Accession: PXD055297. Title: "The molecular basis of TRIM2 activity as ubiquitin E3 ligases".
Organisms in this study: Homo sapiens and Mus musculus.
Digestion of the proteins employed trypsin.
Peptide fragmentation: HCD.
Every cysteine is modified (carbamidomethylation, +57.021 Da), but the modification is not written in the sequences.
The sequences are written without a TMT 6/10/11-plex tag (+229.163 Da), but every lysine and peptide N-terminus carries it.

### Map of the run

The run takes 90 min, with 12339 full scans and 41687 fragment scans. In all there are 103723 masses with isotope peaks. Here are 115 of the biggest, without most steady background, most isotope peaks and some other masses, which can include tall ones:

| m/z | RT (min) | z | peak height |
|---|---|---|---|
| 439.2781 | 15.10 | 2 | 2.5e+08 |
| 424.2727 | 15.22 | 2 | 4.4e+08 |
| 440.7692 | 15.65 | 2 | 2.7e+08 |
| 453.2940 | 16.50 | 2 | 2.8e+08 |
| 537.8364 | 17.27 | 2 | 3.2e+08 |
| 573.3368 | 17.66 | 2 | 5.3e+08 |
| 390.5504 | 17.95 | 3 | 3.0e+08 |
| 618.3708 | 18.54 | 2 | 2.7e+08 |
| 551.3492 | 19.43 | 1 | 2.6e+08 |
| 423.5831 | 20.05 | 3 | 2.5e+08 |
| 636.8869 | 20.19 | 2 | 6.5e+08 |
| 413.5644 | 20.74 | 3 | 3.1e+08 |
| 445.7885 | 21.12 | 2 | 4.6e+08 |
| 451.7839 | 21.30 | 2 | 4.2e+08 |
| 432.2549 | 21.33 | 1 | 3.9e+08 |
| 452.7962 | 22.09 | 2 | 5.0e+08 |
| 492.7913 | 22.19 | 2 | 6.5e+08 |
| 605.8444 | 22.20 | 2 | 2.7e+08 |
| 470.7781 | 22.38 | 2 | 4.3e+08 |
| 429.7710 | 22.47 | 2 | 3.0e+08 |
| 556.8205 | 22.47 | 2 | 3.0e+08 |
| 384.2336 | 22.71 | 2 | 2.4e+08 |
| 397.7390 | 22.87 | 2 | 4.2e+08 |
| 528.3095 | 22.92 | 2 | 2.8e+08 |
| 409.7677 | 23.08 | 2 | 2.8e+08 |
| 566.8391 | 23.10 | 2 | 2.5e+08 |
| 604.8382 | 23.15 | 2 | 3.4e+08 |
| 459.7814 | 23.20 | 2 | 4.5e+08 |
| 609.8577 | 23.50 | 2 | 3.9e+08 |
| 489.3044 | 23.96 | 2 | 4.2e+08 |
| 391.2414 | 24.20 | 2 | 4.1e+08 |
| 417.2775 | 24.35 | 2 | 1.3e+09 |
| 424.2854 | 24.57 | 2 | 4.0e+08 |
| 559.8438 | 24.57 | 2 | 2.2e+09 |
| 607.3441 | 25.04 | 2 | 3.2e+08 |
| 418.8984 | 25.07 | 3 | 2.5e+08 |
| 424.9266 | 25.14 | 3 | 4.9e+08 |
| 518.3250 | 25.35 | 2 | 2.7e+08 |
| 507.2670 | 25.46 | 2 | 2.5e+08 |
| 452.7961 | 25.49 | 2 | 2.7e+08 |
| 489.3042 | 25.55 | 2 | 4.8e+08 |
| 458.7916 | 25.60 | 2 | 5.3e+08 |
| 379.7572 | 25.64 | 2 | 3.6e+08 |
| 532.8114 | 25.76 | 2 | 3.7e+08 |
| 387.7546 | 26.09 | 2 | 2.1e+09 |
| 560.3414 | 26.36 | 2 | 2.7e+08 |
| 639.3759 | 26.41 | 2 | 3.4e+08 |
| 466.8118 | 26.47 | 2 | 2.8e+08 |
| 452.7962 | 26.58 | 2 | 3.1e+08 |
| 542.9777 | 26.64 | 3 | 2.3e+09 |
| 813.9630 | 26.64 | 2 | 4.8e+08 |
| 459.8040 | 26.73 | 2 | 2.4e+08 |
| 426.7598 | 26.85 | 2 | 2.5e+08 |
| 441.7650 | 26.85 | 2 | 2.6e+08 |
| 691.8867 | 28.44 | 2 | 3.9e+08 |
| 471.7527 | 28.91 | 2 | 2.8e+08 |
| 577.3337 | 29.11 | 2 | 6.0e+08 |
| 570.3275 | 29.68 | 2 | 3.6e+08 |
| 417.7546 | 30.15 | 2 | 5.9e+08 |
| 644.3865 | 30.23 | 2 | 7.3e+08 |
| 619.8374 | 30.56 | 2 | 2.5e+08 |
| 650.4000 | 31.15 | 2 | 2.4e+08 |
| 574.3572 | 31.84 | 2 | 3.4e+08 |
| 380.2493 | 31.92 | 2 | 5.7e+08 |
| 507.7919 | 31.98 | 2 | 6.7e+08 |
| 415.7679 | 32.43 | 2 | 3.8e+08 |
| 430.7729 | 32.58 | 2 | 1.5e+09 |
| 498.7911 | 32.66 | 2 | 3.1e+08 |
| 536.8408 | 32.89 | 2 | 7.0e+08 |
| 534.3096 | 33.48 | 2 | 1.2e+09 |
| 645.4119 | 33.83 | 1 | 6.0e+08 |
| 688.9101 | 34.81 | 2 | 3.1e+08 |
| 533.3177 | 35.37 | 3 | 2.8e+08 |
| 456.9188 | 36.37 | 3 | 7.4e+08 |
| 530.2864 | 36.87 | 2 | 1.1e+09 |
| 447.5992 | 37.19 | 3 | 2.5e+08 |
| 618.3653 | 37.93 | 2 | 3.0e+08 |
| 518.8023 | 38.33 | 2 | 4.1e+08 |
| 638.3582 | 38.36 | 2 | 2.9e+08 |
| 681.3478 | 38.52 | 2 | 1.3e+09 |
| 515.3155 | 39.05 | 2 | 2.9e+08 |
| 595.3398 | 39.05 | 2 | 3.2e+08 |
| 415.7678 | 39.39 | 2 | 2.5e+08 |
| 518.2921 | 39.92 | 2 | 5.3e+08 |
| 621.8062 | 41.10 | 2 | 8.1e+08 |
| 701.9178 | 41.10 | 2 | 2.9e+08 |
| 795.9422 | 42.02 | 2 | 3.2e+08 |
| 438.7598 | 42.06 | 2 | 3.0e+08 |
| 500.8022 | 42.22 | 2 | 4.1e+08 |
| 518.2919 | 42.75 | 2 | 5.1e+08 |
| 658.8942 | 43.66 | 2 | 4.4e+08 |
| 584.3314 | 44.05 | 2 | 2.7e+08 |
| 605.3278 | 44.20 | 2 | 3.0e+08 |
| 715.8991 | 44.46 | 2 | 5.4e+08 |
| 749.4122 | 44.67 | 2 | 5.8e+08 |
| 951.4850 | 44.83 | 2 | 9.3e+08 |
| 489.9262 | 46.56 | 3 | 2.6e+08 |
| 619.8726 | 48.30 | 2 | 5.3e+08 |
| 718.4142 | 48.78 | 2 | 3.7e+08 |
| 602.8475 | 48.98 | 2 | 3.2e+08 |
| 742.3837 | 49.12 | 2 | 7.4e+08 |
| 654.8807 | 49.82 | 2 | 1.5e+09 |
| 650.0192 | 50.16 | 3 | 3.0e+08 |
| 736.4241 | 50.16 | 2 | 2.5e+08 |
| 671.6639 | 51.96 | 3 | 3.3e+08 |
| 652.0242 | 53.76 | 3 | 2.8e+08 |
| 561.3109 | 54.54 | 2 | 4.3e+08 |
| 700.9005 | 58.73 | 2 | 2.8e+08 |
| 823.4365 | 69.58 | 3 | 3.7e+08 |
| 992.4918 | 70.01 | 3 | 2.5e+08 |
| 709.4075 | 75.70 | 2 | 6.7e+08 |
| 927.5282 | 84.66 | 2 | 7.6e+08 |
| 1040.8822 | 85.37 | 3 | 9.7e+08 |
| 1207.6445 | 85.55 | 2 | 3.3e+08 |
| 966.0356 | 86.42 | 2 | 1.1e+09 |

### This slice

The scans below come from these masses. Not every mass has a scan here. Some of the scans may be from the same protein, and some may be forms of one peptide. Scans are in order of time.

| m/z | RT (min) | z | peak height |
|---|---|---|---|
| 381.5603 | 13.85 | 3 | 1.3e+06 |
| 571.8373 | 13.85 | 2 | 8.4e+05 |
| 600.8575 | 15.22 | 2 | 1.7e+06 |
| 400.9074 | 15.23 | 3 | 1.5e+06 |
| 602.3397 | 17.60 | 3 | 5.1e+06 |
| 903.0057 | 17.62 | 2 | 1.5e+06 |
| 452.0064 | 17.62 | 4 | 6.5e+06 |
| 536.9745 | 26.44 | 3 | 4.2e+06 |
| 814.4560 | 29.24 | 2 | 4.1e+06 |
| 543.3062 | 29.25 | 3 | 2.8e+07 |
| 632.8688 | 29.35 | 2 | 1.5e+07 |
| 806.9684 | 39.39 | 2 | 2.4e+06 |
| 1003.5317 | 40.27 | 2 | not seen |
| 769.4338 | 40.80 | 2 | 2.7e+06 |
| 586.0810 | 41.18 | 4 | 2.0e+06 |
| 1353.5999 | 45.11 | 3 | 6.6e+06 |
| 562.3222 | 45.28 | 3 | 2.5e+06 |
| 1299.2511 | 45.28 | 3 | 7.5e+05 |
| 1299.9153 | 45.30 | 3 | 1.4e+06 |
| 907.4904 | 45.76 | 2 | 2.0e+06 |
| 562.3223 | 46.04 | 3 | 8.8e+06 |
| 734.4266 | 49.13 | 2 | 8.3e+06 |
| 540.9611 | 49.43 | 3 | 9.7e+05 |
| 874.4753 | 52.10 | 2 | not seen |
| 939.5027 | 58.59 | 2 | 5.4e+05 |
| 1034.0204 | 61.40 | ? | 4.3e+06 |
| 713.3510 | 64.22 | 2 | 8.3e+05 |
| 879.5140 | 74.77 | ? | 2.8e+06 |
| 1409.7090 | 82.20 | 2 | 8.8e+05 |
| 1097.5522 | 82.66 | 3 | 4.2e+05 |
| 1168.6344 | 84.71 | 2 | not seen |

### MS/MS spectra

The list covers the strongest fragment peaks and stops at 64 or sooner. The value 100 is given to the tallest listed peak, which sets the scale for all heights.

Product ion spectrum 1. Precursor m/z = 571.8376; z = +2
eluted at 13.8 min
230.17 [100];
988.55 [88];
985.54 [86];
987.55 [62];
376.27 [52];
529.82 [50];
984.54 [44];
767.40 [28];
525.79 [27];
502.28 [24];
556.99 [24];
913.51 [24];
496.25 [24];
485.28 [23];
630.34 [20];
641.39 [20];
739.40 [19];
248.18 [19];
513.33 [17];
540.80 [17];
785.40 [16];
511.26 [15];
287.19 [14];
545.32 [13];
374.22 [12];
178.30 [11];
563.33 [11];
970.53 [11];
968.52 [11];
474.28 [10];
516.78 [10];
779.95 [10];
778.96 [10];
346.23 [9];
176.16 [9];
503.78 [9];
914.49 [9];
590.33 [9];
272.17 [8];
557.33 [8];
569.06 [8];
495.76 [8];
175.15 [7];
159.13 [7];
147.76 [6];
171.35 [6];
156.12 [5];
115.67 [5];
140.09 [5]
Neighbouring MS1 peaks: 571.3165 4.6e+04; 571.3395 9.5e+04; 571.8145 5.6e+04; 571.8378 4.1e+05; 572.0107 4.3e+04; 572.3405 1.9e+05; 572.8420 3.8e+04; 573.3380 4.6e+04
Interpreted peaks: 376.27 [y(1) +K]; 513.33 [y(2) +H]; 641.39 [y(4) +AG]; 287.19 [b(1) +G]; 374.22 [b(2) +S]; 502.28 [b(3) +Q]; 630.34 [b(5) +AG]; 767.40 [b(6) +H]; 346.23 [a(2)]; 474.28 [a(3)]; 739.40 [a(6)]; 563.33 [precursor-NH3^2]; 230.17 [whole tag]
Candidates, best first:
- GSQAGHK	0.95
Protein: RRP12-like protein (Rrp12, Q6P5B0)

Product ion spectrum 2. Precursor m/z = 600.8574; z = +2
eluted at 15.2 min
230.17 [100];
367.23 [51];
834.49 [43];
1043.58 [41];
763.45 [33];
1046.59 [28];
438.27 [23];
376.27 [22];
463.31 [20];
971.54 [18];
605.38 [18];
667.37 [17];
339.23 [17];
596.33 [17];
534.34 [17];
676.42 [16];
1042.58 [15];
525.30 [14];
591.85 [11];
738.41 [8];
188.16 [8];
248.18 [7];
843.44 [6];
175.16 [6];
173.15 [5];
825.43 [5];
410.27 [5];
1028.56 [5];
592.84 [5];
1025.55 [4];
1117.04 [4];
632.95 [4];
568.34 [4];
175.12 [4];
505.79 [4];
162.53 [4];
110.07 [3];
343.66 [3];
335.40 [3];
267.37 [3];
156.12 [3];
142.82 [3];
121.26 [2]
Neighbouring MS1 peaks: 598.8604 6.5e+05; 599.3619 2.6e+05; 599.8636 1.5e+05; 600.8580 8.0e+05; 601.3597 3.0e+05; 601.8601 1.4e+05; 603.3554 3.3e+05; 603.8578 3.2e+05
Interpreted peaks: 376.27 [y(1) +K]; 463.31 [y(2) +S]; 534.34 [y(3) +A]; 605.38 [y(4) +A]; 676.42 [y(5) +A]; 763.45 [y(6) +S]; 834.49 [y(7) +A]; 367.23 [b(1) +H]; 438.27 [b(2) +A]; 525.30 [b(3) +S]; 596.33 [b(4) +A]; 667.37 [b(5) +A]; 738.41 [b(6) +A]; 825.43 [b(7) +S]; 339.23 [a(1)]; 410.27 [a(2)]; 568.34 [a(4)]; 591.85 [precursor-H2O^2]; 110.07 [H immonium]; 230.17 [whole tag]
Candidates, best first:
- HASAAASK	0.99
Protein: FMR1-interacting protein NUFIP2 (Nufip2, Q5F2E7)

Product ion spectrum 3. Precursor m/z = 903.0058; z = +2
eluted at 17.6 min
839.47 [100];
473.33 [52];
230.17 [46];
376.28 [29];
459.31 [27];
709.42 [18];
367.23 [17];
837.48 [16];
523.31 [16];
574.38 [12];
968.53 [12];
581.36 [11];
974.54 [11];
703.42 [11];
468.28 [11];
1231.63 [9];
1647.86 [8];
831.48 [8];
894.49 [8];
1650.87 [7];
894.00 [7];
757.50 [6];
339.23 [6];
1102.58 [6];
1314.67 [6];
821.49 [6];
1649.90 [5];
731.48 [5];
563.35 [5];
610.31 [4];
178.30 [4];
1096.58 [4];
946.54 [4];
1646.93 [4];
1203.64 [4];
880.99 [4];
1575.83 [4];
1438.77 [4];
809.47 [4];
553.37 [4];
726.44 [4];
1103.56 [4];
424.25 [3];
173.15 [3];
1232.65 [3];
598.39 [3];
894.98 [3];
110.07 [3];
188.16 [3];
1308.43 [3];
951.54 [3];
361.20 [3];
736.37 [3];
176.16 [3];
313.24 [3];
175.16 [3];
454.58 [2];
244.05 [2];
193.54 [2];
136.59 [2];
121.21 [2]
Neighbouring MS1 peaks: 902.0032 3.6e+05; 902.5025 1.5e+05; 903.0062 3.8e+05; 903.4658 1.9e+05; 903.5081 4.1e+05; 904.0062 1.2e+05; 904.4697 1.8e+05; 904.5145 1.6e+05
Interpreted peaks: 376.28 [y(1) +K]; 473.33 [y(2) +P]; 574.38 [y(3) +T]; 703.42 [y(4) +E]; 831.48 [y(5) +Q]; 968.53 [y(6) +H]; 367.23 [b(1) +H]; 468.28 [b(2) +T]; 581.36 [b(3) +L]; 709.42 [b(4) +Q]; 837.48 [b(5) +Q]; 974.54 [b(6) +H]; 1231.63 [b(8) +QE]; 563.35 [b(3)-H2O]; 1314.67 [b(9)-H2O]; 339.23 [a(1)]; 553.37 [a(3)]; 946.54 [a(6)]; 1203.64 [a(8)]; 894.00 [precursor-H2O^2]; 894.49 [precursor-NH3^2]; 110.07 [H immonium]; 230.17 [whole tag]
Candidates, best first:
- HTLQQHQETPK	0.99
Protein: FMR1-interacting protein NUFIP2 (Nufip2, Q5F2E7)

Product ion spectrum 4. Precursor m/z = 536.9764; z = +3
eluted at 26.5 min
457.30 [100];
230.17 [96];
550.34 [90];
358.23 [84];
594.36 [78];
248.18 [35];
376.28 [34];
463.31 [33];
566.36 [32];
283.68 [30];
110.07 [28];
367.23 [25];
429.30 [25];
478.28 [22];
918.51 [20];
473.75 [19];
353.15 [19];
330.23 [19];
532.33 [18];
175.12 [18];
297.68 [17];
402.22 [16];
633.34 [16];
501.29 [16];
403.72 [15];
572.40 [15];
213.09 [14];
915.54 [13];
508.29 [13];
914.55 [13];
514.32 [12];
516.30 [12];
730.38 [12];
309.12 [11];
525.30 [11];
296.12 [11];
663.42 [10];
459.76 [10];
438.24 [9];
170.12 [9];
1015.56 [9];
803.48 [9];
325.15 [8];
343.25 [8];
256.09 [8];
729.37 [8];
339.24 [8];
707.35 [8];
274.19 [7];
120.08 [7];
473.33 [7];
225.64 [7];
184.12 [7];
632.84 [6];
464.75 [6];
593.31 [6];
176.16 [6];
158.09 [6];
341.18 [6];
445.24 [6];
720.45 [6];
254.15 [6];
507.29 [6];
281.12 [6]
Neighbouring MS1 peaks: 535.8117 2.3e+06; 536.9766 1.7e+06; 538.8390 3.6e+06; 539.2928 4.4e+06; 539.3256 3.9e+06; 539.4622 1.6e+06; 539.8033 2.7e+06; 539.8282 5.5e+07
Interpreted peaks: 376.28 [y(1) +K]; 463.31 [y(2) +S]; 550.34 [y(3) +S]; 663.42 [y(4) +I]; 720.45 [y(5) +G]; 803.48 [y(6) +T(-h2o)]; 918.51 [y(7) +D]; 459.76 [y(7)^2]; 1015.56 [y(8) +P]; 508.29 [y(8)^2]; 358.23 [b(1) +Q]; 457.30 [b(2) +V]; 594.36 [b(3) +H]; 297.68 [b(3)^2]; 403.72 [b(5)^2 +PD]; 445.24 [b(6)^2 +T(-h2o)]; 473.75 [b(7)^2 +G]; 532.33 [y(3)-H2O]; 464.75 [b(7)-H2O^2]; 330.23 [a(1)]; 429.30 [a(2)]; 566.36 [a(3)]; 213.09 [internal-PD]; 256.09 [internal-DT(-h2o)G]; 296.12 [internal-PDT(-h2o)]; 341.18 [internal-T(-h2o)GIS]; 353.15 [internal-PDT(-h2o)G]; 110.07 [H immonium]; 230.17 [whole tag]
Candidates, best first:
- QVHPDT(-h2o)GISSK	0.80
- QVHPD(-h2o)TGISSK	0.10
Protein: Histone H2B type 1-C/E/G (H2bc4, Q6ZWY9) (or a close relative)

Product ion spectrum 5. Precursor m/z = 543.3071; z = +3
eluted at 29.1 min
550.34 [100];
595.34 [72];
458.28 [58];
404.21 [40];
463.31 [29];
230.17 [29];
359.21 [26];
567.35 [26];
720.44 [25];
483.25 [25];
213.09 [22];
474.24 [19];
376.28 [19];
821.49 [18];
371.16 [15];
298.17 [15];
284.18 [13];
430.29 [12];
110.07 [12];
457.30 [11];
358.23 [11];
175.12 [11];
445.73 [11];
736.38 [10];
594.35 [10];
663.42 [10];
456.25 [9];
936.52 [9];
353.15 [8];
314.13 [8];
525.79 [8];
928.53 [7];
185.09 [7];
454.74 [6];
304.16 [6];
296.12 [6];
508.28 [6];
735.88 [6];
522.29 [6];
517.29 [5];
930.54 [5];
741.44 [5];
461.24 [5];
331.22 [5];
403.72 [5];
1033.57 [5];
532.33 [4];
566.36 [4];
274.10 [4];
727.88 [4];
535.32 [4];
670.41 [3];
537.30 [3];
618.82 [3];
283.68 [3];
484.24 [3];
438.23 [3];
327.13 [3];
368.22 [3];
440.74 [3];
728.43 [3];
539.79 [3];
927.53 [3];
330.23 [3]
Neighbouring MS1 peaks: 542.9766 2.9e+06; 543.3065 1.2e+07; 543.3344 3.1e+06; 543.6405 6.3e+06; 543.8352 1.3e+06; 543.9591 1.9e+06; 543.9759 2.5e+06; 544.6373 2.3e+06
Interpreted peaks: 376.28 [y(1) +K]; 463.31 [y(2) +S]; 550.34 [y(3) +S]; 663.42 [y(4) +I]; 720.44 [y(5) +G]; 821.49 [y(6) +T]; 936.52 [y(7) +D]; 1033.57 [y(8) +P]; 517.29 [y(8)^2]; 359.21 [b(1) +Q(deam)]; 458.28 [b(2) +V]; 595.34 [b(3) +H]; 298.17 [b(3)^2]; 404.21 [b(5)^2 +PD]; 454.74 [b(6)^2 +T]; 483.25 [b(7)^2 +G]; 539.79 [b(8)^2 +I]; 532.33 [y(3)-H2O]; 508.28 [y(8)-H2O^2]; 445.73 [b(6)-H2O^2]; 474.24 [b(7)-H2O^2]; 331.22 [a(1)]; 430.29 [a(2)]; 567.35 [a(3)]; 537.30 [precursor-H2O^3]; 185.09 [internal-PD-CO]; 213.09 [internal-PD]; 274.10 [internal-DTG]; 296.12 [internal-PDT-H2O]; 314.13 [internal-PDT]; 371.16 [internal-PDTG]; 484.24 [internal-PDTGI]; 110.07 [H immonium]; 230.17 [whole tag]
Candidates, best first:
- Q(deam)VHPDTGISSK	0.99
Protein: Histone H2B type 1-C/E/G (H2bc4, Q6ZWY9) (or a close relative)

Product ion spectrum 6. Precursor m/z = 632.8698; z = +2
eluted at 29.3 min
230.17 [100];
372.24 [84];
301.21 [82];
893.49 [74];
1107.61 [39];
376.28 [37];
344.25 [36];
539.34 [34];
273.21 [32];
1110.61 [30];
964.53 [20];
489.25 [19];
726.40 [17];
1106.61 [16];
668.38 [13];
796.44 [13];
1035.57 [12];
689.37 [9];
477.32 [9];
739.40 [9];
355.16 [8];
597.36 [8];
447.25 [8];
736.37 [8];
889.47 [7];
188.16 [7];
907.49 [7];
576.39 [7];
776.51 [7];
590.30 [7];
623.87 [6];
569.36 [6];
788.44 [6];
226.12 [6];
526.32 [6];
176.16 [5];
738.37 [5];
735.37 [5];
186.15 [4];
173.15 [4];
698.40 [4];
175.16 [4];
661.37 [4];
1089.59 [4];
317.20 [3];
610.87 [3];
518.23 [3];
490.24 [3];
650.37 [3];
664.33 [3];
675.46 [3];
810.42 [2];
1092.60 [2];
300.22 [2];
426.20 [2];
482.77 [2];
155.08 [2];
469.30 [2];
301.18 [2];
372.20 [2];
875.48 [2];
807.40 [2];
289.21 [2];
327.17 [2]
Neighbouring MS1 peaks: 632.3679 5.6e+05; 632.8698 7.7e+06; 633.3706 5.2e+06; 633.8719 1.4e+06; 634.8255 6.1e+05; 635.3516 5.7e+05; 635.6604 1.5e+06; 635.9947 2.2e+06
Interpreted peaks: 376.28 [y(1) +K]; 539.34 [y(2) +Y]; 668.38 [y(3) +E]; 796.44 [y(5) +GA]; 893.49 [y(6) +P]; 447.25 [y(6)^2]; 964.53 [y(7) +A]; 482.77 [y(7)^2]; 301.21 [b(1) +A]; 372.24 [b(2) +A]; 469.30 [b(3) +P]; 526.32 [b(4) +G]; 597.36 [b(5) +A]; 726.40 [b(6) +E]; 889.47 [b(7) +Y]; 650.37 [y(3)-H2O]; 875.48 [y(6)-H2O]; 273.21 [a(1)]; 344.25 [a(2)]; 569.36 [a(5)]; 698.40 [a(6)]; 623.87 [precursor-H2O^2]; 155.08 [internal-PG]; 226.12 [internal-APG]; 355.16 [internal-PGAE]; 518.23 [internal-PGAEY]; 230.17 [whole tag]
Candidates, best first:
- AAPGAEYK	0.99
Protein: RRP12-like protein (Rrp12, Q6P5B0)
Another precursor seems to contribute: SGDTVVTK, charge 2, m/z 632.88; its peaks: 477.32 [y(2)]; 489.25 [b(3)]; 576.39 [y(3)]; 590.30 [b(4)]; 675.46 [y(4)]; 689.37 [b(5)]; 776.51 [y(5)]; 788.44 [b(6)]

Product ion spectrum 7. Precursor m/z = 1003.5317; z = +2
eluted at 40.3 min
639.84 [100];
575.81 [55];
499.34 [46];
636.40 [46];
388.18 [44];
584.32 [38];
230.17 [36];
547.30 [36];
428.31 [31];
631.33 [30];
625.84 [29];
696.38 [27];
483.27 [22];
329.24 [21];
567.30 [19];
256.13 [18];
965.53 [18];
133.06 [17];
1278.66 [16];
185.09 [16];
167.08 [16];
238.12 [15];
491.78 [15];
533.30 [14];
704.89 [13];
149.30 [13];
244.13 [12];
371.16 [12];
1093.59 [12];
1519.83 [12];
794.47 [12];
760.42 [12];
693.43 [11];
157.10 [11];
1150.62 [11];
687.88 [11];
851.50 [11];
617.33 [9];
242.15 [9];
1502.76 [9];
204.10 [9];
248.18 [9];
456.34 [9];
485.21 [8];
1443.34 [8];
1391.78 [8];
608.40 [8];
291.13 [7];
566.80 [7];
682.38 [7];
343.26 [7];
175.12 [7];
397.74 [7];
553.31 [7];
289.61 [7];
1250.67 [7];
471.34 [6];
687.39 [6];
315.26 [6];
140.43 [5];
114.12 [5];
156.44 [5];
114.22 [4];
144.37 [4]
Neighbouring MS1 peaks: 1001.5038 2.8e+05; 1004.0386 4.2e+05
Interpreted peaks: 133.06 [y(1) +N]; 204.10 [y(2) +A]; 291.13 [y(3) +S]; 388.18 [y(4) +P]; 329.24 [b(1) +V]; 428.31 [b(2) +V]; 499.34 [b(3) +A]; 636.40 [b(4) +H]; 693.43 [b(5) +G]; 794.47 [b(6) +T]; 851.50 [b(7) +G]; 965.53 [b(8) +N]; 1093.59 [b(9) +Q]; 547.30 [b(9)^2]; 1150.62 [b(10) +G]; 575.81 [b(10)^2]; 1278.66 [b(11) +Q]; 639.84 [b(11)^2]; 696.38 [b(12)^2 +L]; 1519.83 [b(13) +Q]; 760.42 [b(13)^2]; 371.16 [y(4)-NH3]; 566.80 [b(10)-H2O^2]; 567.30 [b(10)-NH3^2]; 631.33 [b(11)-NH3^2]; 687.39 [b(12)-H2O^2]; 687.88 [b(12)-NH3^2]; 471.34 [a(3)]; 608.40 [a(4)]; 1250.67 [a(11)]; 157.10 [internal-PS-CO]; 167.08 [internal-PS-H2O]; 185.09 [internal-PS]; 238.12 [internal-PSA-H2O]; 242.15 [internal-QL]; 256.13 [internal-PSA]; 230.17 [whole tag]
Candidates, best first:
- VVAHGTGNQGQLQVPSAN	0.99
Protein: Beta-glucuronidase (Gusb, P12265)

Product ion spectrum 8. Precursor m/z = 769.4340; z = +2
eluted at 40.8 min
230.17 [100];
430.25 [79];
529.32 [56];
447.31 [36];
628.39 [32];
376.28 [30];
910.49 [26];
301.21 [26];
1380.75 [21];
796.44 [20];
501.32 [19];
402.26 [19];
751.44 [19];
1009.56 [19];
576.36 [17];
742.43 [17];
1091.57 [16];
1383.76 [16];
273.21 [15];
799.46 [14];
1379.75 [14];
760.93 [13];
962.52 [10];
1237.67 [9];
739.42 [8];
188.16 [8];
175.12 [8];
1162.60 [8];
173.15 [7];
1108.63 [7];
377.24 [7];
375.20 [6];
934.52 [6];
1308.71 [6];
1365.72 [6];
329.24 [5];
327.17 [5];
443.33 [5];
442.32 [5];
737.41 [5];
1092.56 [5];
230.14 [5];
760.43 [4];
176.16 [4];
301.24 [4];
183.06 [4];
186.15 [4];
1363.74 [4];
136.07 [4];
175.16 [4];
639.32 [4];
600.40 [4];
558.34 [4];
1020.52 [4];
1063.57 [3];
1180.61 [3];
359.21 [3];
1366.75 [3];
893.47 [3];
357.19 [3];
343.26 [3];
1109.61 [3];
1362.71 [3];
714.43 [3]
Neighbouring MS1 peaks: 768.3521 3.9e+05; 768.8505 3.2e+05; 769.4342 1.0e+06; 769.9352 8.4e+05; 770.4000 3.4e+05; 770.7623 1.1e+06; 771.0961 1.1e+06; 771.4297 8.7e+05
Interpreted peaks: 376.28 [y(1) +K]; 447.31 [y(2) +A]; 576.36 [y(3) +E]; 739.42 [y(4) +Y]; 796.44 [y(5) +G]; 910.49 [y(6) +N]; 1009.56 [y(7) +V]; 1108.63 [y(8) +V]; 1237.67 [y(9) +E]; 301.21 [b(1) +A]; 430.25 [b(2) +E]; 529.32 [b(3) +V]; 628.39 [b(4) +V]; 742.43 [b(5) +N]; 799.46 [b(6) +G]; 962.52 [b(7) +Y]; 1091.57 [b(8) +E]; 1162.60 [b(9) +A]; 558.34 [y(3)-H2O]; 893.47 [y(6)-NH3]; 273.21 [a(1)]; 402.26 [a(2)]; 501.32 [a(3)]; 934.52 [a(7)]; 1063.57 [a(8)]; 760.43 [precursor-H2O^2]; 760.93 [precursor-NH3^2]; 136.07 [Y immonium]; 230.17 [whole tag]
Candidates, best first:
- AEVVNGYEAK	0.99
Protein: Ankyrin repeat domain-containing protein 13A (Ankrd13a, Q80UP5)

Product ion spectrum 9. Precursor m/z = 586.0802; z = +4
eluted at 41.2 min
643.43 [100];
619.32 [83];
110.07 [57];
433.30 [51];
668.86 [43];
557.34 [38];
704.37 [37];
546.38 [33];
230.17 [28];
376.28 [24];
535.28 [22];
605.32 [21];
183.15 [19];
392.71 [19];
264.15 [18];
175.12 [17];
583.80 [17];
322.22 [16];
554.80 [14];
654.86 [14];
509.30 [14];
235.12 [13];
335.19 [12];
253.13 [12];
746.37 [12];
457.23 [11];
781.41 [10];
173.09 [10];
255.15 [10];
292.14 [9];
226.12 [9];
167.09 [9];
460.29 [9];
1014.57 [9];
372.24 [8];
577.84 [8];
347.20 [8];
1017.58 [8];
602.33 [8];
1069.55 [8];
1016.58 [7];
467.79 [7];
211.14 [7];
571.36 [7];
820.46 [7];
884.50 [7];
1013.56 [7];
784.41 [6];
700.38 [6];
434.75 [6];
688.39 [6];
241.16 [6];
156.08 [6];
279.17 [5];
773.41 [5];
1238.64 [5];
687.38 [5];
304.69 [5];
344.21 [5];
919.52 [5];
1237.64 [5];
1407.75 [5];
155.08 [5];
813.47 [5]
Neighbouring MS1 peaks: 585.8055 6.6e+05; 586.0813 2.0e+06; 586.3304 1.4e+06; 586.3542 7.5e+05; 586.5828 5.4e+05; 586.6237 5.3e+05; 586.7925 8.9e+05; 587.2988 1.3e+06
Interpreted peaks: 376.28 [y(1) +K]; 433.30 [y(2) +G]; 546.38 [y(3) +L]; 643.43 [y(4) +P]; 322.22 [y(4)^2]; 467.79 [y(7)^2 +PGH]; 335.19 [b(4)^2]; 784.41 [b(5) +D]; 392.71 [b(5)^2]; 457.23 [b(6)^2 +E]; 1069.55 [b(8) +VG]; 535.28 [b(8)^2]; 583.80 [b(9)^2 +P]; 1237.64 [b(10) +A]; 619.32 [b(10)^2]; 668.86 [b(11)^2 +V]; 1407.75 [b(12) +A]; 704.37 [b(12)^2]; 781.41 [b(14)^2 +PG]; 155.08 [internal-GP]; 183.15 [internal-PL-CO]; 211.14 [internal-PL]; 226.12 [internal-GPA]; 235.12 [internal-HP]; 292.14 [internal-PGH]; 110.07 [H immonium]; 230.17 [whole tag]
Candidates, best first:
- ARPDDEVGPAVAPGHPLGK	0.99
Protein: Choline/ethanolamine transporter FLVCR1 (Flvcr1, B2RXV4)

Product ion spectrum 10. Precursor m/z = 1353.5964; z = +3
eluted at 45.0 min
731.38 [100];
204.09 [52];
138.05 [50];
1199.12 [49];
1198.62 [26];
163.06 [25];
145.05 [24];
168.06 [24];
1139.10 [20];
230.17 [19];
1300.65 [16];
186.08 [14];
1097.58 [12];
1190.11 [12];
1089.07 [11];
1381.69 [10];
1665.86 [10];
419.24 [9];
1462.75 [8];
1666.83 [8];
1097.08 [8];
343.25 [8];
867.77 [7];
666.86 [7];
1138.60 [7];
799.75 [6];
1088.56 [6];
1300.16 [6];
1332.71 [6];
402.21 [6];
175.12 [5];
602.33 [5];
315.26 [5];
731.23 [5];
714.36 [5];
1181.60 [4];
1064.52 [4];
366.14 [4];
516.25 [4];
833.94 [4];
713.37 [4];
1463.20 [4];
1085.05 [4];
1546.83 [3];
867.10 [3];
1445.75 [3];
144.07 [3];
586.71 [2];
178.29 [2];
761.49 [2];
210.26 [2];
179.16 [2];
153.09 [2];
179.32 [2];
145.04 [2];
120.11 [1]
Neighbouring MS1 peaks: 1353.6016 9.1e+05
Interpreted peaks: 175.12 [y(1) +R]; 419.24 [y(3) +PF]; 731.38 [y(6) +PTN]; 602.33 [y(8)^2 +KD]; 1332.71 [y(9) +E]; 666.86 [y(9)^2]; 343.25 [b(1) +I]; 1462.75 [b(9)]; 153.09 [y(2)-NH3^2]; 402.21 [y(3)-NH3]; 516.25 [y(4)-NH3]; 713.37 [y(6)-H2O]; 714.36 [y(6)-NH3]; 1445.75 [b(9)-NH3]; 315.26 [a(1)]; 138.05 [oxonium HexNAc fragment]; 144.07 [oxonium HexNAc fragment]; 168.06 [oxonium HexNAc-2H2O]; 186.08 [oxonium HexNAc-H2O]; 204.09 [oxonium HexNAc]; 366.14 [oxonium HexHexNAc]; 867.10 [Y2^3]; 1097.08 [Y0^2]; 1198.62 [Y1^2]; 1300.16 [Y2^2]; 230.17 [whole tag]; 1097.58 [Y0^2 13C]; 1199.12 [Y1^2 13C]; 1300.65 [Y2^2 13C]
Candidates, best first:
- IN(HexNAc2Hex9)TTSDEKDPTNPFR at M+1	0.90
Protein: Disintegrin and metalloproteinase domain-containing protein 10 (Adam10, O35598)

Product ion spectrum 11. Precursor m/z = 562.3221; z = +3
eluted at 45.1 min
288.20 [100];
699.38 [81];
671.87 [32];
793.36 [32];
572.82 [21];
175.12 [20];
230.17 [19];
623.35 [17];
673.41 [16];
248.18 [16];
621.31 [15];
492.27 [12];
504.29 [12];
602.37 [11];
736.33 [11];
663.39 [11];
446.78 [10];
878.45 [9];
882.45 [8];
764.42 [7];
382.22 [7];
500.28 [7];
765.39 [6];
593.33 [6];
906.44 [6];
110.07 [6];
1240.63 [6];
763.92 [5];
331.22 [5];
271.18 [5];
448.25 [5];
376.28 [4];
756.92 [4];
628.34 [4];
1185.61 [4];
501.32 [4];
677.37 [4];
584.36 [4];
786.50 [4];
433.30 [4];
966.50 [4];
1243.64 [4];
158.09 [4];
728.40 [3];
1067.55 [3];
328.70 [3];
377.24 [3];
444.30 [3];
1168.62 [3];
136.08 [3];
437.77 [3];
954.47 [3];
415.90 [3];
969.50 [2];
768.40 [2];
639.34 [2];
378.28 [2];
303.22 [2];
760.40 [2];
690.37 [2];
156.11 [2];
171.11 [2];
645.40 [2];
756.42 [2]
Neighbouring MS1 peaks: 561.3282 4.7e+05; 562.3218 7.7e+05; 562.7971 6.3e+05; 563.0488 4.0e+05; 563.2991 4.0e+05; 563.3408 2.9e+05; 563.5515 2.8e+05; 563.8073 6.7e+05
Interpreted peaks: 175.12 [y(1) +R]; 288.20 [y(2) +L]; 500.28 [y(4) +PD]; 328.70 [y(5)^2 +R]; 331.22 [b(1) +T]; 444.30 [b(2) +L]; 501.32 [b(3) +G]; 602.37 [b(4) +T]; 673.41 [b(5) +A]; 786.50 [b(6) +I]; 699.38 [b(11)^2]; 158.09 [y(1)-NH3]; 271.18 [y(2)-NH3]; 768.40 [y(6)-NH3]; 882.45 [y(7)-NH3]; 584.36 [b(4)-H2O]; 303.22 [a(1)]; 171.11 [internal-LG]; 230.17 [whole tag]
Candidates, best first:
- TLGTAINERPDLR	0.99
Protein: RRP12-like protein (Rrp12, Q6P5B0)

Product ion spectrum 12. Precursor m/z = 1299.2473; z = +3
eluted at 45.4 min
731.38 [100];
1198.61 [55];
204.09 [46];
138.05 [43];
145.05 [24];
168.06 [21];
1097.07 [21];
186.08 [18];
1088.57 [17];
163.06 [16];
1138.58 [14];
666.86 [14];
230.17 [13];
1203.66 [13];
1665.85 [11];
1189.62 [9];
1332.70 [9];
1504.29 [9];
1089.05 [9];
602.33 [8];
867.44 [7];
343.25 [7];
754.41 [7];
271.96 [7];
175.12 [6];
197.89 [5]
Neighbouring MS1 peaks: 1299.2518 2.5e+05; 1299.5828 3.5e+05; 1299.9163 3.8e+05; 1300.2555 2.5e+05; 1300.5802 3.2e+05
Interpreted peaks: 175.12 [y(1) +R]; 731.38 [y(6)]; 1203.66 [y(8) +KD]; 602.33 [y(8)^2]; 1332.70 [y(9) +E]; 666.86 [y(9)^2]; 343.25 [b(1) +I]; 138.05 [oxonium HexNAc fragment]; 168.06 [oxonium HexNAc-2H2O]; 186.08 [oxonium HexNAc-H2O]; 204.09 [oxonium HexNAc]; 1097.07 [Y0^2]; 1198.61 [Y1^2]; 230.17 [whole tag]
Candidates, best first:
- IN(HexNAc2Hex8)TTSDEKDPTNPFR	0.90
Protein: Disintegrin and metalloproteinase domain-containing protein 10 (Adam10, O35598)

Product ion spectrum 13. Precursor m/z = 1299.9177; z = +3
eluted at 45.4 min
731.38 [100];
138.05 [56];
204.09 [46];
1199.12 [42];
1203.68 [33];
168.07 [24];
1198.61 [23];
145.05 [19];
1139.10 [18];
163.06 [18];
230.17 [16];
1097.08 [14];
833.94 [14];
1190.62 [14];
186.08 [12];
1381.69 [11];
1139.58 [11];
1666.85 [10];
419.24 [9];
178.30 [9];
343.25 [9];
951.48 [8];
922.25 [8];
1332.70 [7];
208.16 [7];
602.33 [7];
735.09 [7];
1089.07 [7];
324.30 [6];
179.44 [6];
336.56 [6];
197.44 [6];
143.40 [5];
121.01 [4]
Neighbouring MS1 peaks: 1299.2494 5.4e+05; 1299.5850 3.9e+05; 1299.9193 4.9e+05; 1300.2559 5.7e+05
Interpreted peaks: 419.24 [y(3) +PFR]; 731.38 [y(6) +PTN]; 1203.68 [y(8) +KD]; 602.33 [y(8)^2]; 1332.70 [y(9) +E]; 343.25 [b(1) +I]; 138.05 [oxonium HexNAc fragment]; 168.07 [oxonium HexNAc-2H2O]; 186.08 [oxonium HexNAc-H2O]; 204.09 [oxonium HexNAc]; 1097.08 [Y0^2]; 1198.61 [Y1^2]; 230.17 [whole tag]; 1199.12 [Y1^2 13C]
Candidates, best first:
- IN(HexNAc2Hex8)TTSDEKDPTNPFR at M+2	0.90
Protein: Disintegrin and metalloproteinase domain-containing protein 10 (Adam10, O35598)

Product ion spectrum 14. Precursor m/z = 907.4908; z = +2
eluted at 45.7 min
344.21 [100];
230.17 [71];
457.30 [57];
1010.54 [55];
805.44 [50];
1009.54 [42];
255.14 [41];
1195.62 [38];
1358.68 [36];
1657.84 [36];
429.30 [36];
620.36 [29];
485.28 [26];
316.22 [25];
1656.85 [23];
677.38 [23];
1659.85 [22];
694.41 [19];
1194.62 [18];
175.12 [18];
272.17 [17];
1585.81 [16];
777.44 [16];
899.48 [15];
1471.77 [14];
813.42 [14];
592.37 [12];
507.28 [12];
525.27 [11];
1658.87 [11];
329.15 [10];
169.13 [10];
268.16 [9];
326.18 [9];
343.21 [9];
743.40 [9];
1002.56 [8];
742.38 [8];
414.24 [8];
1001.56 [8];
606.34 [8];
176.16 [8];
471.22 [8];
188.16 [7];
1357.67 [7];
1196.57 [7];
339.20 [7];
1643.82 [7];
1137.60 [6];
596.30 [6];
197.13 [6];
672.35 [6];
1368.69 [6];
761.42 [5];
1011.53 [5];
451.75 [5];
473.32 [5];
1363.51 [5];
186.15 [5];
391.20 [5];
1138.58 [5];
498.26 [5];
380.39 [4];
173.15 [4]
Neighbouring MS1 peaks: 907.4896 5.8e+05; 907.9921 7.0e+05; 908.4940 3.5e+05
Interpreted peaks: 175.12 [y(1) +R]; 272.17 [y(2) +P]; 343.21 [y(3) +A]; 414.24 [y(4) +A]; 485.28 [y(5) +A]; 742.38 [y(8) +AGE]; 813.42 [y(9) +A]; 1009.54 [y(11) +PV]; 1137.60 [y(12) +Q]; 1194.62 [y(13) +G]; 1357.67 [y(14) +Y]; 344.21 [b(1) +N]; 457.30 [b(2) +L]; 620.36 [b(3) +Y]; 677.38 [b(4) +G]; 805.44 [b(5) +Q]; 1001.56 [b(7) +PV]; 1471.77 [b(13)]; 255.14 [y(2)-NH3]; 326.18 [y(3)-NH3]; 316.22 [a(1)]; 429.30 [a(2)]; 592.37 [a(3)]; 777.44 [a(5)]; 169.13 [internal-PV-CO]; 197.13 [internal-PV]; 268.16 [internal-PVA]; 329.15 [internal-AAGE]; 339.20 [internal-PVAA]; 525.27 [internal-PVAAGE]; 230.17 [whole tag]; 1002.56 [b(7) 13C]
Candidates, best first:
- NLYGQPVAAGEAAAPR	0.99
Protein: RRP12-like protein (Rrp12, Q6P5B0)

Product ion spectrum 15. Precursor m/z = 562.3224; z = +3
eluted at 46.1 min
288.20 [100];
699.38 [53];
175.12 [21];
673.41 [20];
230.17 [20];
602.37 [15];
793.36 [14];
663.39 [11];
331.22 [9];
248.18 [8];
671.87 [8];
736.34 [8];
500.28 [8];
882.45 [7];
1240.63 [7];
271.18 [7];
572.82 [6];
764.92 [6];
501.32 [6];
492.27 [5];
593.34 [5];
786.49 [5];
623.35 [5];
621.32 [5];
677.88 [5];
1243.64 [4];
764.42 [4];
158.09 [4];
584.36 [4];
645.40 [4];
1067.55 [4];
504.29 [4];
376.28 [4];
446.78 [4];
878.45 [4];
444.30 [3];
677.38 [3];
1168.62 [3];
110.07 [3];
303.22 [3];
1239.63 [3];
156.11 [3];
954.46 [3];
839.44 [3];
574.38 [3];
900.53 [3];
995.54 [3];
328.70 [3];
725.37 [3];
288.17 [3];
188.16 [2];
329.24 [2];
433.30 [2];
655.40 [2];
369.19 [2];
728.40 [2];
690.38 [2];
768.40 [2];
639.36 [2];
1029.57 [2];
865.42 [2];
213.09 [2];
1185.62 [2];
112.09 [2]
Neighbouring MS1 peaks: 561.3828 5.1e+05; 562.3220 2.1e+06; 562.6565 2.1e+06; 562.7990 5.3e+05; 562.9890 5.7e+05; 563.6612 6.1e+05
Same precursor as scan 11. The peaks in common include that scan's b(4), b(5), b(6), b(11)^2, y(1), y(2), y(4) and y(5)^2.
Interpreted peaks: 175.12 [y(1) +R]; 288.20 [y(2) +L]; 500.28 [y(4) +PD]; 328.70 [y(5)^2 +R]; 677.88 [y(12)^2]; 331.22 [b(1) +T]; 444.30 [b(2) +L]; 501.32 [b(3) +G]; 602.37 [b(4) +T]; 673.41 [b(5) +A]; 786.49 [b(6) +I]; 900.53 [b(7) +N]; 1029.57 [b(8) +E]; 593.34 [b(9)^2 +R]; 699.38 [b(11)^2 +PD]; 158.09 [y(1)-NH3]; 271.18 [y(2)-NH3]; 639.36 [y(5)-NH3]; 768.40 [y(6)-NH3]; 882.45 [y(7)-NH3]; 584.36 [b(4)-H2O]; 655.40 [b(5)-H2O]; 690.38 [b(11)-H2O^2]; 303.22 [a(1)]; 574.38 [a(4)]; 213.09 [internal-PD]; 369.19 [internal-RPD]; 112.09 [R-NH3 immonium]; 230.17 [whole tag]
Candidates, best first:
- TLGTAINERPDLR	0.99
Protein: RRP12-like protein (Rrp12, Q6P5B0)

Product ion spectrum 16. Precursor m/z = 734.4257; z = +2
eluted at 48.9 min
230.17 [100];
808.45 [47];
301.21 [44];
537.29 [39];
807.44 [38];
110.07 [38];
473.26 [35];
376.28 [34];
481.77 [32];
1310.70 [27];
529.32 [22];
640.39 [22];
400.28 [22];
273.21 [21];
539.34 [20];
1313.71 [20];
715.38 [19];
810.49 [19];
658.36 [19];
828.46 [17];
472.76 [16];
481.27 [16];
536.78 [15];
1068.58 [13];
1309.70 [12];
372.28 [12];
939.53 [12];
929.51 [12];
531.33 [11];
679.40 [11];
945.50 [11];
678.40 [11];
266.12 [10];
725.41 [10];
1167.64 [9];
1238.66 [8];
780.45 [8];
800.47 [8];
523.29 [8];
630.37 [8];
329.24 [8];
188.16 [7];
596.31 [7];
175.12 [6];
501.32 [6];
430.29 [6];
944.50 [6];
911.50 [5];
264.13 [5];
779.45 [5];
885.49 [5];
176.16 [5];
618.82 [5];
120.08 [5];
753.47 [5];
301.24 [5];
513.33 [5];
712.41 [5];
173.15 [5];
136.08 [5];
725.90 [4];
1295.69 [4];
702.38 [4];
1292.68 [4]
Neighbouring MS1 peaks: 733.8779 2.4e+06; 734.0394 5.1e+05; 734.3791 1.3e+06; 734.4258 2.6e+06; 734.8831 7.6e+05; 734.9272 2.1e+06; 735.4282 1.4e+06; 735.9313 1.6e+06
Interpreted peaks: 376.28 [y(1) +K]; 539.34 [y(2) +Y]; 640.39 [y(3) +T]; 753.47 [y(4) +L]; 810.49 [y(5) +G]; 939.53 [y(6) +E]; 1068.58 [y(7) +E]; 1167.64 [y(8) +V]; 301.21 [b(1) +A]; 400.28 [b(2) +V]; 529.32 [b(3) +E]; 658.36 [b(4) +E]; 715.38 [b(5) +G]; 828.46 [b(6) +L]; 929.51 [b(7) +T]; 911.50 [b(7)-H2O]; 273.21 [a(1)]; 372.28 [a(2)]; 501.32 [a(3)]; 630.37 [a(4)]; 800.47 [a(6)]; 136.08 [Y immonium]; 230.17 [whole tag]
Candidates, best first:
- AVEEGLTYK	0.99
Protein: RRP12-like protein (Rrp12, Q6P5B0)

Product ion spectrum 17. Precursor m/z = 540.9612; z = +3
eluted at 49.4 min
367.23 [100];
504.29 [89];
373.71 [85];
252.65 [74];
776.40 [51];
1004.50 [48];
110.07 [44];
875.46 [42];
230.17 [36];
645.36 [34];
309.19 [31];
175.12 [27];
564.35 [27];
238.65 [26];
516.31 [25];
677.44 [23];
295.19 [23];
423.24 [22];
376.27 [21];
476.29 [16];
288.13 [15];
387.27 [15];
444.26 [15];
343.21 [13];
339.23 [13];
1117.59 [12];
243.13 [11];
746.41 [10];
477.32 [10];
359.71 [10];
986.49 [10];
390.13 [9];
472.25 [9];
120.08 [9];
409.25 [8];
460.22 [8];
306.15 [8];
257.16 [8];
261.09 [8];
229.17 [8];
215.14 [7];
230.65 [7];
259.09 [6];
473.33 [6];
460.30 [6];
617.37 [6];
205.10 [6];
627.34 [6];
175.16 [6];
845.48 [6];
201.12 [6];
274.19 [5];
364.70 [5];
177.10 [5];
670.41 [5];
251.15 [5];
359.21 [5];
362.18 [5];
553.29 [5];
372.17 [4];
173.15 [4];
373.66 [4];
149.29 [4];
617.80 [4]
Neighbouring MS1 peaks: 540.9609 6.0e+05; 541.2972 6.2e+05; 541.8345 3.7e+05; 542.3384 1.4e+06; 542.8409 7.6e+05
Interpreted peaks: 175.12 [y(1) +R]; 274.19 [y(2) +V]; 387.27 [y(3) +L]; 516.31 [y(4) +E]; 645.36 [y(5) +E]; 776.40 [y(6) +M]; 875.46 [y(7) +V]; 1004.50 [y(8) +E]; 1117.59 [y(9) +L]; 367.23 [b(1) +H]; 504.29 [b(2) +H]; 252.65 [b(2)^2]; 617.37 [b(3) +L]; 309.19 [b(3)^2]; 746.41 [b(4) +E]; 373.71 [b(4)^2]; 845.48 [b(5) +V]; 423.24 [b(5)^2]; 553.29 [b(7)^2 +ME]; 617.80 [b(8)^2 +E]; 257.16 [y(2)-NH3]; 627.34 [y(5)-H2O]; 986.49 [y(8)-H2O]; 364.70 [b(4)-H2O^2]; 339.23 [a(1)]; 476.29 [a(2)]; 215.14 [internal-LE-CO]; 243.13 [internal-LE]; 251.15 [internal-HL]; 259.09 [internal-EE]; 261.09 [internal-ME]; 372.17 [internal-EEL]; 390.13 [internal-MEE]; 110.07 [H immonium]; 230.17 [whole tag]
Candidates, best first:
- HHLEVMEELVR	0.99
Protein: Beta-glucuronidase (Gusb, P12265)

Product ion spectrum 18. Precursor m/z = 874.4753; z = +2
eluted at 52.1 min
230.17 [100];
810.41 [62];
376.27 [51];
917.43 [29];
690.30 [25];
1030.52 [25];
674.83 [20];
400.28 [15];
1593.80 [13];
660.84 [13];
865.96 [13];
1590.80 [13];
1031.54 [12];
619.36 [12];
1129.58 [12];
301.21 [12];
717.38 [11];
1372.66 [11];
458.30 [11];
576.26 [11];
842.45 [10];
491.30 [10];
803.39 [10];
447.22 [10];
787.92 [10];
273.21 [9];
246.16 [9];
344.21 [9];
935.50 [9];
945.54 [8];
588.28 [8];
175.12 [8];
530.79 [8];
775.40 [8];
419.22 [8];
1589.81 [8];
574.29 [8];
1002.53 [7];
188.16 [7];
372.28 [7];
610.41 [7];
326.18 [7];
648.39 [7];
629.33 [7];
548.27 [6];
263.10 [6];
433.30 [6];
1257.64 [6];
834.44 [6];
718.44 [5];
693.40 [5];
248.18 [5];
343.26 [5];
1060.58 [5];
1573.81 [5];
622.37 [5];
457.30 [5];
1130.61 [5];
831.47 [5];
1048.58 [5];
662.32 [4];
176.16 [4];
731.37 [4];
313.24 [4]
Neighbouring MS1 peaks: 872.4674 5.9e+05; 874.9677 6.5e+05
Interpreted peaks: 376.27 [y(1) +K]; 491.30 [y(2) +D]; 619.36 [y(3) +Q]; 945.54 [y(6) +NLV]; 731.37 [y(10)^2]; 447.22 [b(2) +GC]; 576.26 [b(3) +E]; 690.30 [b(4) +N]; 803.39 [b(5) +L]; 917.43 [b(6) +N]; 1030.52 [b(7) +L]; 1129.58 [b(8) +V]; 1257.64 [b(9) +Q]; 1372.66 [b(10) +D]; 419.22 [a(2)]; 548.27 [a(3)]; 775.40 [a(5)]; 865.96 [precursor-NH3^2]; 230.17 [whole tag]
Candidates, best first:
- GCENLNLVQDK	0.75
- GCENLNIVQDK	0.25
Protein: FMR1-interacting protein NUFIP2 (Nufip2, Q5F2E7)

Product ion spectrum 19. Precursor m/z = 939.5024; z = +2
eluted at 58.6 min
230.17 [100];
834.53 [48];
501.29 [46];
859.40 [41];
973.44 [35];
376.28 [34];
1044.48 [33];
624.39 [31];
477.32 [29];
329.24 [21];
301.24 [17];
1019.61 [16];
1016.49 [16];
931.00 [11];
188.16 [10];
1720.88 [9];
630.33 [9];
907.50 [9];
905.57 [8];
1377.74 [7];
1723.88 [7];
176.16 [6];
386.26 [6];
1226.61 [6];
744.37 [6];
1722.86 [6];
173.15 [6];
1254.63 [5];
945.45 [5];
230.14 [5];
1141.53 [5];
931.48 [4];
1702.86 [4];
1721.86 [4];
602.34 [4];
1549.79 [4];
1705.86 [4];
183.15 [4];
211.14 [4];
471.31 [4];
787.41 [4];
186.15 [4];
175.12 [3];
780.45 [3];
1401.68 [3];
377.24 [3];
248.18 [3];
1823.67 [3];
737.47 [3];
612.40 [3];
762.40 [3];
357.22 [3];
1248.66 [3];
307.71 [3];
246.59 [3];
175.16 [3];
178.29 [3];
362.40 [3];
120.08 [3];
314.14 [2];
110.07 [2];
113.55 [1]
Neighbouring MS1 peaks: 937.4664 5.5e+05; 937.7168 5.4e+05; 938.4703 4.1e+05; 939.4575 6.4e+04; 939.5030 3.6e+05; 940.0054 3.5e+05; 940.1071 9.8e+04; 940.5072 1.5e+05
Interpreted peaks: 376.28 [y(1) +K]; 477.32 [y(2) +T]; 624.39 [y(3) +F]; 737.47 [y(4) +I]; 834.53 [y(5) +P]; 905.57 [y(6) +A]; 1019.61 [y(7) +N]; 1248.66 [y(9) +ND]; 1377.74 [y(10) +E]; 1549.79 [y(12) +GD]; 329.24 [b(1) +V]; 386.26 [b(2) +G]; 501.29 [b(3) +D]; 630.33 [b(4) +E]; 744.37 [b(5) +N]; 859.40 [b(6) +D]; 973.44 [b(7) +N]; 1044.48 [b(8) +A]; 1141.53 [b(9) +P]; 1254.63 [b(10) +I]; 1401.68 [b(11) +F]; 301.24 [a(1)]; 945.45 [a(7)]; 1016.49 [a(8)]; 931.00 [precursor-NH3^2]; 183.15 [internal-PI-CO]; 211.14 [internal-PI]; 120.08 [F immonium]; 230.17 [whole tag]
Candidates, best first:
- VGDENDNAPIFTK	0.99
Protein: Protocadherin-8 (Pcdh8, Q7TSK3)

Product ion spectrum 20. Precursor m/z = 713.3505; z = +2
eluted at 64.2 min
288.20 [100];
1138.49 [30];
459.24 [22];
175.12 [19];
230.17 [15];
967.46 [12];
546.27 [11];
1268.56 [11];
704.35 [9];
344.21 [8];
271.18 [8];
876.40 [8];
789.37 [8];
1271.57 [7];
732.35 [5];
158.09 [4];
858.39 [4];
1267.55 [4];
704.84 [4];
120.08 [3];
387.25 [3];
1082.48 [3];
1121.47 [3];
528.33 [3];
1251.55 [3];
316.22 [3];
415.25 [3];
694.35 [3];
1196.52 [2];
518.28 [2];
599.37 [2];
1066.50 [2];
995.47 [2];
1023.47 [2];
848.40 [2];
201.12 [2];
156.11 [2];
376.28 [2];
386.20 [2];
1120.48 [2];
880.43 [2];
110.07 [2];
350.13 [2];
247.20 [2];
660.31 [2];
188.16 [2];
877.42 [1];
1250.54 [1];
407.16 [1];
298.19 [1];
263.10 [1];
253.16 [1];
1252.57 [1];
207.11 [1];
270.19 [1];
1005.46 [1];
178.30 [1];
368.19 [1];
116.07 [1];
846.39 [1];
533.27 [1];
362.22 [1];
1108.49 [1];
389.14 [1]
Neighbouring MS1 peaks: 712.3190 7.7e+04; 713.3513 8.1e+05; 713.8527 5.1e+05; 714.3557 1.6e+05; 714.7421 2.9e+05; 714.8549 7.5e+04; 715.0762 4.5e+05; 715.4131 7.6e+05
Interpreted peaks: 175.12 [y(1) +R]; 288.20 [y(2) +L]; 694.35 [y(6)]; 880.43 [y(7) +W]; 967.46 [y(8) +S]; 1082.48 [y(9) +D]; 344.21 [b(1) +N]; 459.24 [b(2) +D]; 546.27 [b(3) +S]; 732.35 [b(4) +W]; 789.37 [b(5) +G]; 876.40 [b(6) +S]; 1023.47 [b(7) +F]; 1138.49 [b(8) +D]; 158.09 [y(1)-NH3]; 270.19 [y(2)-H2O]; 271.18 [y(2)-NH3]; 386.20 [y(3)-NH3]; 533.27 [y(4)-NH3]; 858.39 [b(6)-H2O]; 1005.46 [b(7)-H2O]; 1120.48 [b(8)-H2O]; 1121.47 [b(8)-NH3]; 316.22 [a(1)]; 518.28 [a(3)]; 848.40 [a(6)]; 995.47 [a(7)]; 704.35 [precursor-H2O^2]; 704.84 [precursor-NH3^2]; 263.10 [internal-FD]; 350.13 [internal-SFD]; 389.14 [internal-DSW]; 407.16 [internal-GSFD]; 120.08 [F immonium]; 230.17 [whole tag]
Candidates, best first:
- NDSWGSFDLR	0.99
Protein: FMR1-interacting protein NUFIP2 (Nufip2, Q5F2E7)

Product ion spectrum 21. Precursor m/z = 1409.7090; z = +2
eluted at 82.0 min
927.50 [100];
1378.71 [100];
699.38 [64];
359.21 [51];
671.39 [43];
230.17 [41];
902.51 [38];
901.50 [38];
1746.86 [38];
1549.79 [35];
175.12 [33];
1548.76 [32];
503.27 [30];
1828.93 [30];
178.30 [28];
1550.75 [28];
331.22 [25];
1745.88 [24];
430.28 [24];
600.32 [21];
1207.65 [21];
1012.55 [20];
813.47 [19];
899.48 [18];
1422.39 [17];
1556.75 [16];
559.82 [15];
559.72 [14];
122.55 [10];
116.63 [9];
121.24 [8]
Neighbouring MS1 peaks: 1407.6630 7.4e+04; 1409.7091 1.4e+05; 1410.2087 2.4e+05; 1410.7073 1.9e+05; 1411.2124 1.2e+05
Interpreted peaks: 175.12 [y(1) +R]; 430.28 [y(4) +AAL]; 901.50 [y(8)]; 1548.76 [y(14)]; 359.21 [b(1) +E]; 503.27 [b(3) +SG]; 600.32 [b(4) +P]; 699.38 [b(5) +V]; 927.50 [b(7) +LD]; 331.22 [a(1)]; 671.39 [a(5)]; 230.17 [whole tag]; 902.51 [y(8) 13C]
Candidates, best first:
- ESGPVLDM(ox)PVPSSFNDITQEAALR	0.90
Protein: Beta-glucuronidase (Gusb, P12265)

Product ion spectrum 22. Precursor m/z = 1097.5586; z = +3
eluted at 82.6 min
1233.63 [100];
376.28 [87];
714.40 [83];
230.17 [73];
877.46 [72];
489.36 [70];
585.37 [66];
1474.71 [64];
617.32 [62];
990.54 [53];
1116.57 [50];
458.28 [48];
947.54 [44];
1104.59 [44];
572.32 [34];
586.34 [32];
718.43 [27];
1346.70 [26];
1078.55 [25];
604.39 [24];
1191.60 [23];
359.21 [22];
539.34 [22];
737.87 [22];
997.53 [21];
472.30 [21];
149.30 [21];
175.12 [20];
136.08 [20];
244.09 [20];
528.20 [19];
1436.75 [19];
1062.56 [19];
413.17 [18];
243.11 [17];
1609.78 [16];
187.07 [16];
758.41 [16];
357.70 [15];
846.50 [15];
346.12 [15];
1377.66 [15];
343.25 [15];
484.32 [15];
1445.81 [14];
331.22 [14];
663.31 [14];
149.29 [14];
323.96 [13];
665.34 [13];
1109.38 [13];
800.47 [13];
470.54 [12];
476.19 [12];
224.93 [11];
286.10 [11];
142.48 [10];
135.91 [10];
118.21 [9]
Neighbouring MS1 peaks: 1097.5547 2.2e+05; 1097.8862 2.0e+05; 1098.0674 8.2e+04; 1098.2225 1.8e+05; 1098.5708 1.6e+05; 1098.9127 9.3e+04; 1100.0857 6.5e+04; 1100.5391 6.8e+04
Interpreted peaks: 376.28 [y(1) +K]; 489.36 [y(2) +L]; 604.39 [y(3) +D]; 718.43 [y(4) +N]; 846.50 [y(5) +Q]; 947.54 [y(6) +T]; 1062.56 [y(7) +D]; 1191.60 [y(8) +E]; 1377.66 [y(10) +GE]; 1474.71 [y(11) +P]; 737.87 [y(11)^2]; 343.25 [b(1) +I]; 458.28 [b(2) +D]; 586.34 [b(3) +Q]; 714.40 [b(4) +Q]; 877.46 [b(5) +Y]; 990.54 [b(6) +L]; 1104.59 [b(7) +N]; 1233.63 [b(8) +E]; 1346.70 [b(9) +I]; 1445.81 [b(10) +V]; 187.07 [internal-GE]; 244.09 [internal-DQ]; 346.12 [internal-EDT]; 413.17 [internal-EPGE]; 528.20 [internal-PGEED]; 136.08 [Y immonium]; 230.17 [whole tag]
Candidates, best first:
- IDQQYLNEIVGGQEPGEEDTQNDLK	0.90
Protein: Pre-mRNA-splicing factor 18 (Prpf18, Q8BM39)

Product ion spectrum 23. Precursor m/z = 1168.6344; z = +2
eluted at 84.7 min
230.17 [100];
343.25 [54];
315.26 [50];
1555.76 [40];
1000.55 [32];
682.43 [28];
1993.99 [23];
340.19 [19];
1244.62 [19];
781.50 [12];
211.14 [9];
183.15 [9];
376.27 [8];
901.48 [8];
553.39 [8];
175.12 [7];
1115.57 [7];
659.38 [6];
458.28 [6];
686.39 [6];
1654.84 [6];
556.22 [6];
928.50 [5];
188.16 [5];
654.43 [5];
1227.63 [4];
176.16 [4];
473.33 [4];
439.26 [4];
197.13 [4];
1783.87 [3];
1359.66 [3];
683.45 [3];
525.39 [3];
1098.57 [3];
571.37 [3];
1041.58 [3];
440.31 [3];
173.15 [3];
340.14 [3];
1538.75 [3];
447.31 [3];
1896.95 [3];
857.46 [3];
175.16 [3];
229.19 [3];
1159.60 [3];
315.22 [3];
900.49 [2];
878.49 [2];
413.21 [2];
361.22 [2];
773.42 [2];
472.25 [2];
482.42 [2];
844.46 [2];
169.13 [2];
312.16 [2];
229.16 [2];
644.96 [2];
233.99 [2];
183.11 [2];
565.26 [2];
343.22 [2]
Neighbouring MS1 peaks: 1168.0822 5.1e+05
Interpreted peaks: 175.12 [y(1) +R]; 361.22 [y(3) +SV]; 659.38 [y(6) +GLQ]; 773.42 [y(7) +N]; 844.46 [y(8) +A]; 901.48 [y(9) +G]; 1000.55 [y(10) +V]; 1115.57 [y(11) +D]; 1244.62 [y(12) +E]; 1359.66 [y(13) +D]; 1555.76 [y(15) +PV]; 1654.84 [y(16) +V]; 1783.87 [y(17) +E]; 1896.95 [y(18) +L]; 1993.99 [y(19) +P]; 343.25 [b(1) +I]; 440.31 [b(2) +P]; 553.39 [b(3) +L]; 682.43 [b(4) +E]; 781.50 [b(5) +V]; 472.25 [y(4)-NH3]; 1538.75 [y(15)-NH3]; 315.26 [a(1)]; 525.39 [a(3)]; 654.43 [a(4)]; 169.13 [internal-VP-CO]; 183.15 [internal-PL-CO]; 197.13 [internal-VP]; 211.14 [internal-PL]; 312.16 [internal-PVD]; 340.19 [internal-PLE]; 413.21 [internal-NGLQ]; 439.26 [internal-PLEV]; 556.22 [internal-PVDED]; 230.17 [whole tag]
Candidates, best first:
- IPLEVPVDEDVGANGLQSVR	0.99
Protein: Protocadherin-8 (Pcdh8, Q7TSK3)

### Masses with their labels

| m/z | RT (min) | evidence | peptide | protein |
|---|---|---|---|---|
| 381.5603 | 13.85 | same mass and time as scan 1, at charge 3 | GSQAGHK | Rrp12 |
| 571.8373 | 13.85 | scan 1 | GSQAGHK | Rrp12 |
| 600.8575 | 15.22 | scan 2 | HASAAASK | Nufip2 |
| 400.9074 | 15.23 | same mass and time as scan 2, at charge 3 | HASAAASK | Nufip2 |
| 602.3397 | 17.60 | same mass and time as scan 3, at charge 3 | HTLQQHQETPK | Nufip2 |
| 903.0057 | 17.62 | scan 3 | HTLQQHQETPK | Nufip2 |
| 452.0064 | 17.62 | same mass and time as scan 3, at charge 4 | HTLQQHQETPK | Nufip2 |
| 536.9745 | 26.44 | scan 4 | QVHPDT(-h2o)GISSK (site uncertain) | H2bc4 (or a close relative) |
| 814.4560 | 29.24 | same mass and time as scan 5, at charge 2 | Q(deam)VHPDTGISSK | H2bc4 (or a close relative) |
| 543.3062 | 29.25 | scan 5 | Q(deam)VHPDTGISSK | H2bc4 (or a close relative) |
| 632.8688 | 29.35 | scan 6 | AAPGAEYK | Rrp12 |
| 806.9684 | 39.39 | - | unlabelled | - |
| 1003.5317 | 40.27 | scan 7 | VVAHGTGNQGQLQVPSAN | Gusb |
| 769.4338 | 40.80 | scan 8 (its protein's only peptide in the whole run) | AEVVNGYEAK | Ankrd13a (rests on one peptide) |
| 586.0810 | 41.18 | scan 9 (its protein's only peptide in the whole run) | ARPDDEVGPAVAPGHPLGK | Flvcr1 (rests on one peptide) |
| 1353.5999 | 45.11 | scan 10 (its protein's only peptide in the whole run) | IN(HexNAc2Hex9)TTSDEKDPTNPFR at M+1 | Adam10 (rests on one peptide) |
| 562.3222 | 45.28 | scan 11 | TLGTAINERPDLR | Rrp12 |
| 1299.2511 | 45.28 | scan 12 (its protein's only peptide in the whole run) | IN(HexNAc2Hex8)TTSDEKDPTNPFR | Adam10 (rests on one peptide) |
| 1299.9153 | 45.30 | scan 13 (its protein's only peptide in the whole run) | IN(HexNAc2Hex8)TTSDEKDPTNPFR at M+2 | Adam10 (rests on one peptide) |
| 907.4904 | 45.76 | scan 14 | NLYGQPVAAGEAAAPR | Rrp12 |
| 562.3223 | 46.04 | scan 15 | TLGTAINERPDLR | Rrp12 |
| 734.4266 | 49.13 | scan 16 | AVEEGLTYK | Rrp12 |
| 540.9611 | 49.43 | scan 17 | HHLEVMEELVR | Gusb |
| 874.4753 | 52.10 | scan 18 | GCENLNLVQDK (I or L uncertain) | Nufip2 |
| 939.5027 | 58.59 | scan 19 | VGDENDNAPIFTK | Pcdh8 |
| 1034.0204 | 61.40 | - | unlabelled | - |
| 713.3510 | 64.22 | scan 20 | NDSWGSFDLR | Nufip2 |
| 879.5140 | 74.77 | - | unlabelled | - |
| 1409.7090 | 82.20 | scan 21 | ESGPVLDM(ox)PVPSSFNDITQEAALR | Gusb |
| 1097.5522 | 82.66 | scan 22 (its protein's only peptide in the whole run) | IDQQYLNEIVGGQEPGEEDTQNDLK | Prpf18 (rests on one peptide) |
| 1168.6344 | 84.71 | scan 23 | IPLEVPVDEDVGANGLQSVR | Pcdh8 |

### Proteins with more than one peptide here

- Scans 1, 6, 11, 14, 15 and 16: 5 peptides of RRP12-like protein (Rrp12, Q6P5B0). These scans cover residues 475-483, 647-659, 696-711, 1224-1231 and 1280-1286 of its 1295 residues.
- Scans 2, 3, 18 and 20: 4 peptides of FMR1-interacting protein NUFIP2 (Nufip2, Q5F2E7). These scans cover residues 80-90, 234-244, 323-330 and 647-656 of its 692 residues.
- Scans 7, 17 and 21: 3 peptides of Beta-glucuronidase (Gusb, P12265). These scans cover residues 70-93, 268-285 and 421-431 of its 648 residues.
- Scans 19 and 23: 2 peptides of Protocadherin-8 (Pcdh8, Q7TSK3). These scans cover residues 154-173 and 487-499 of its 1070 residues.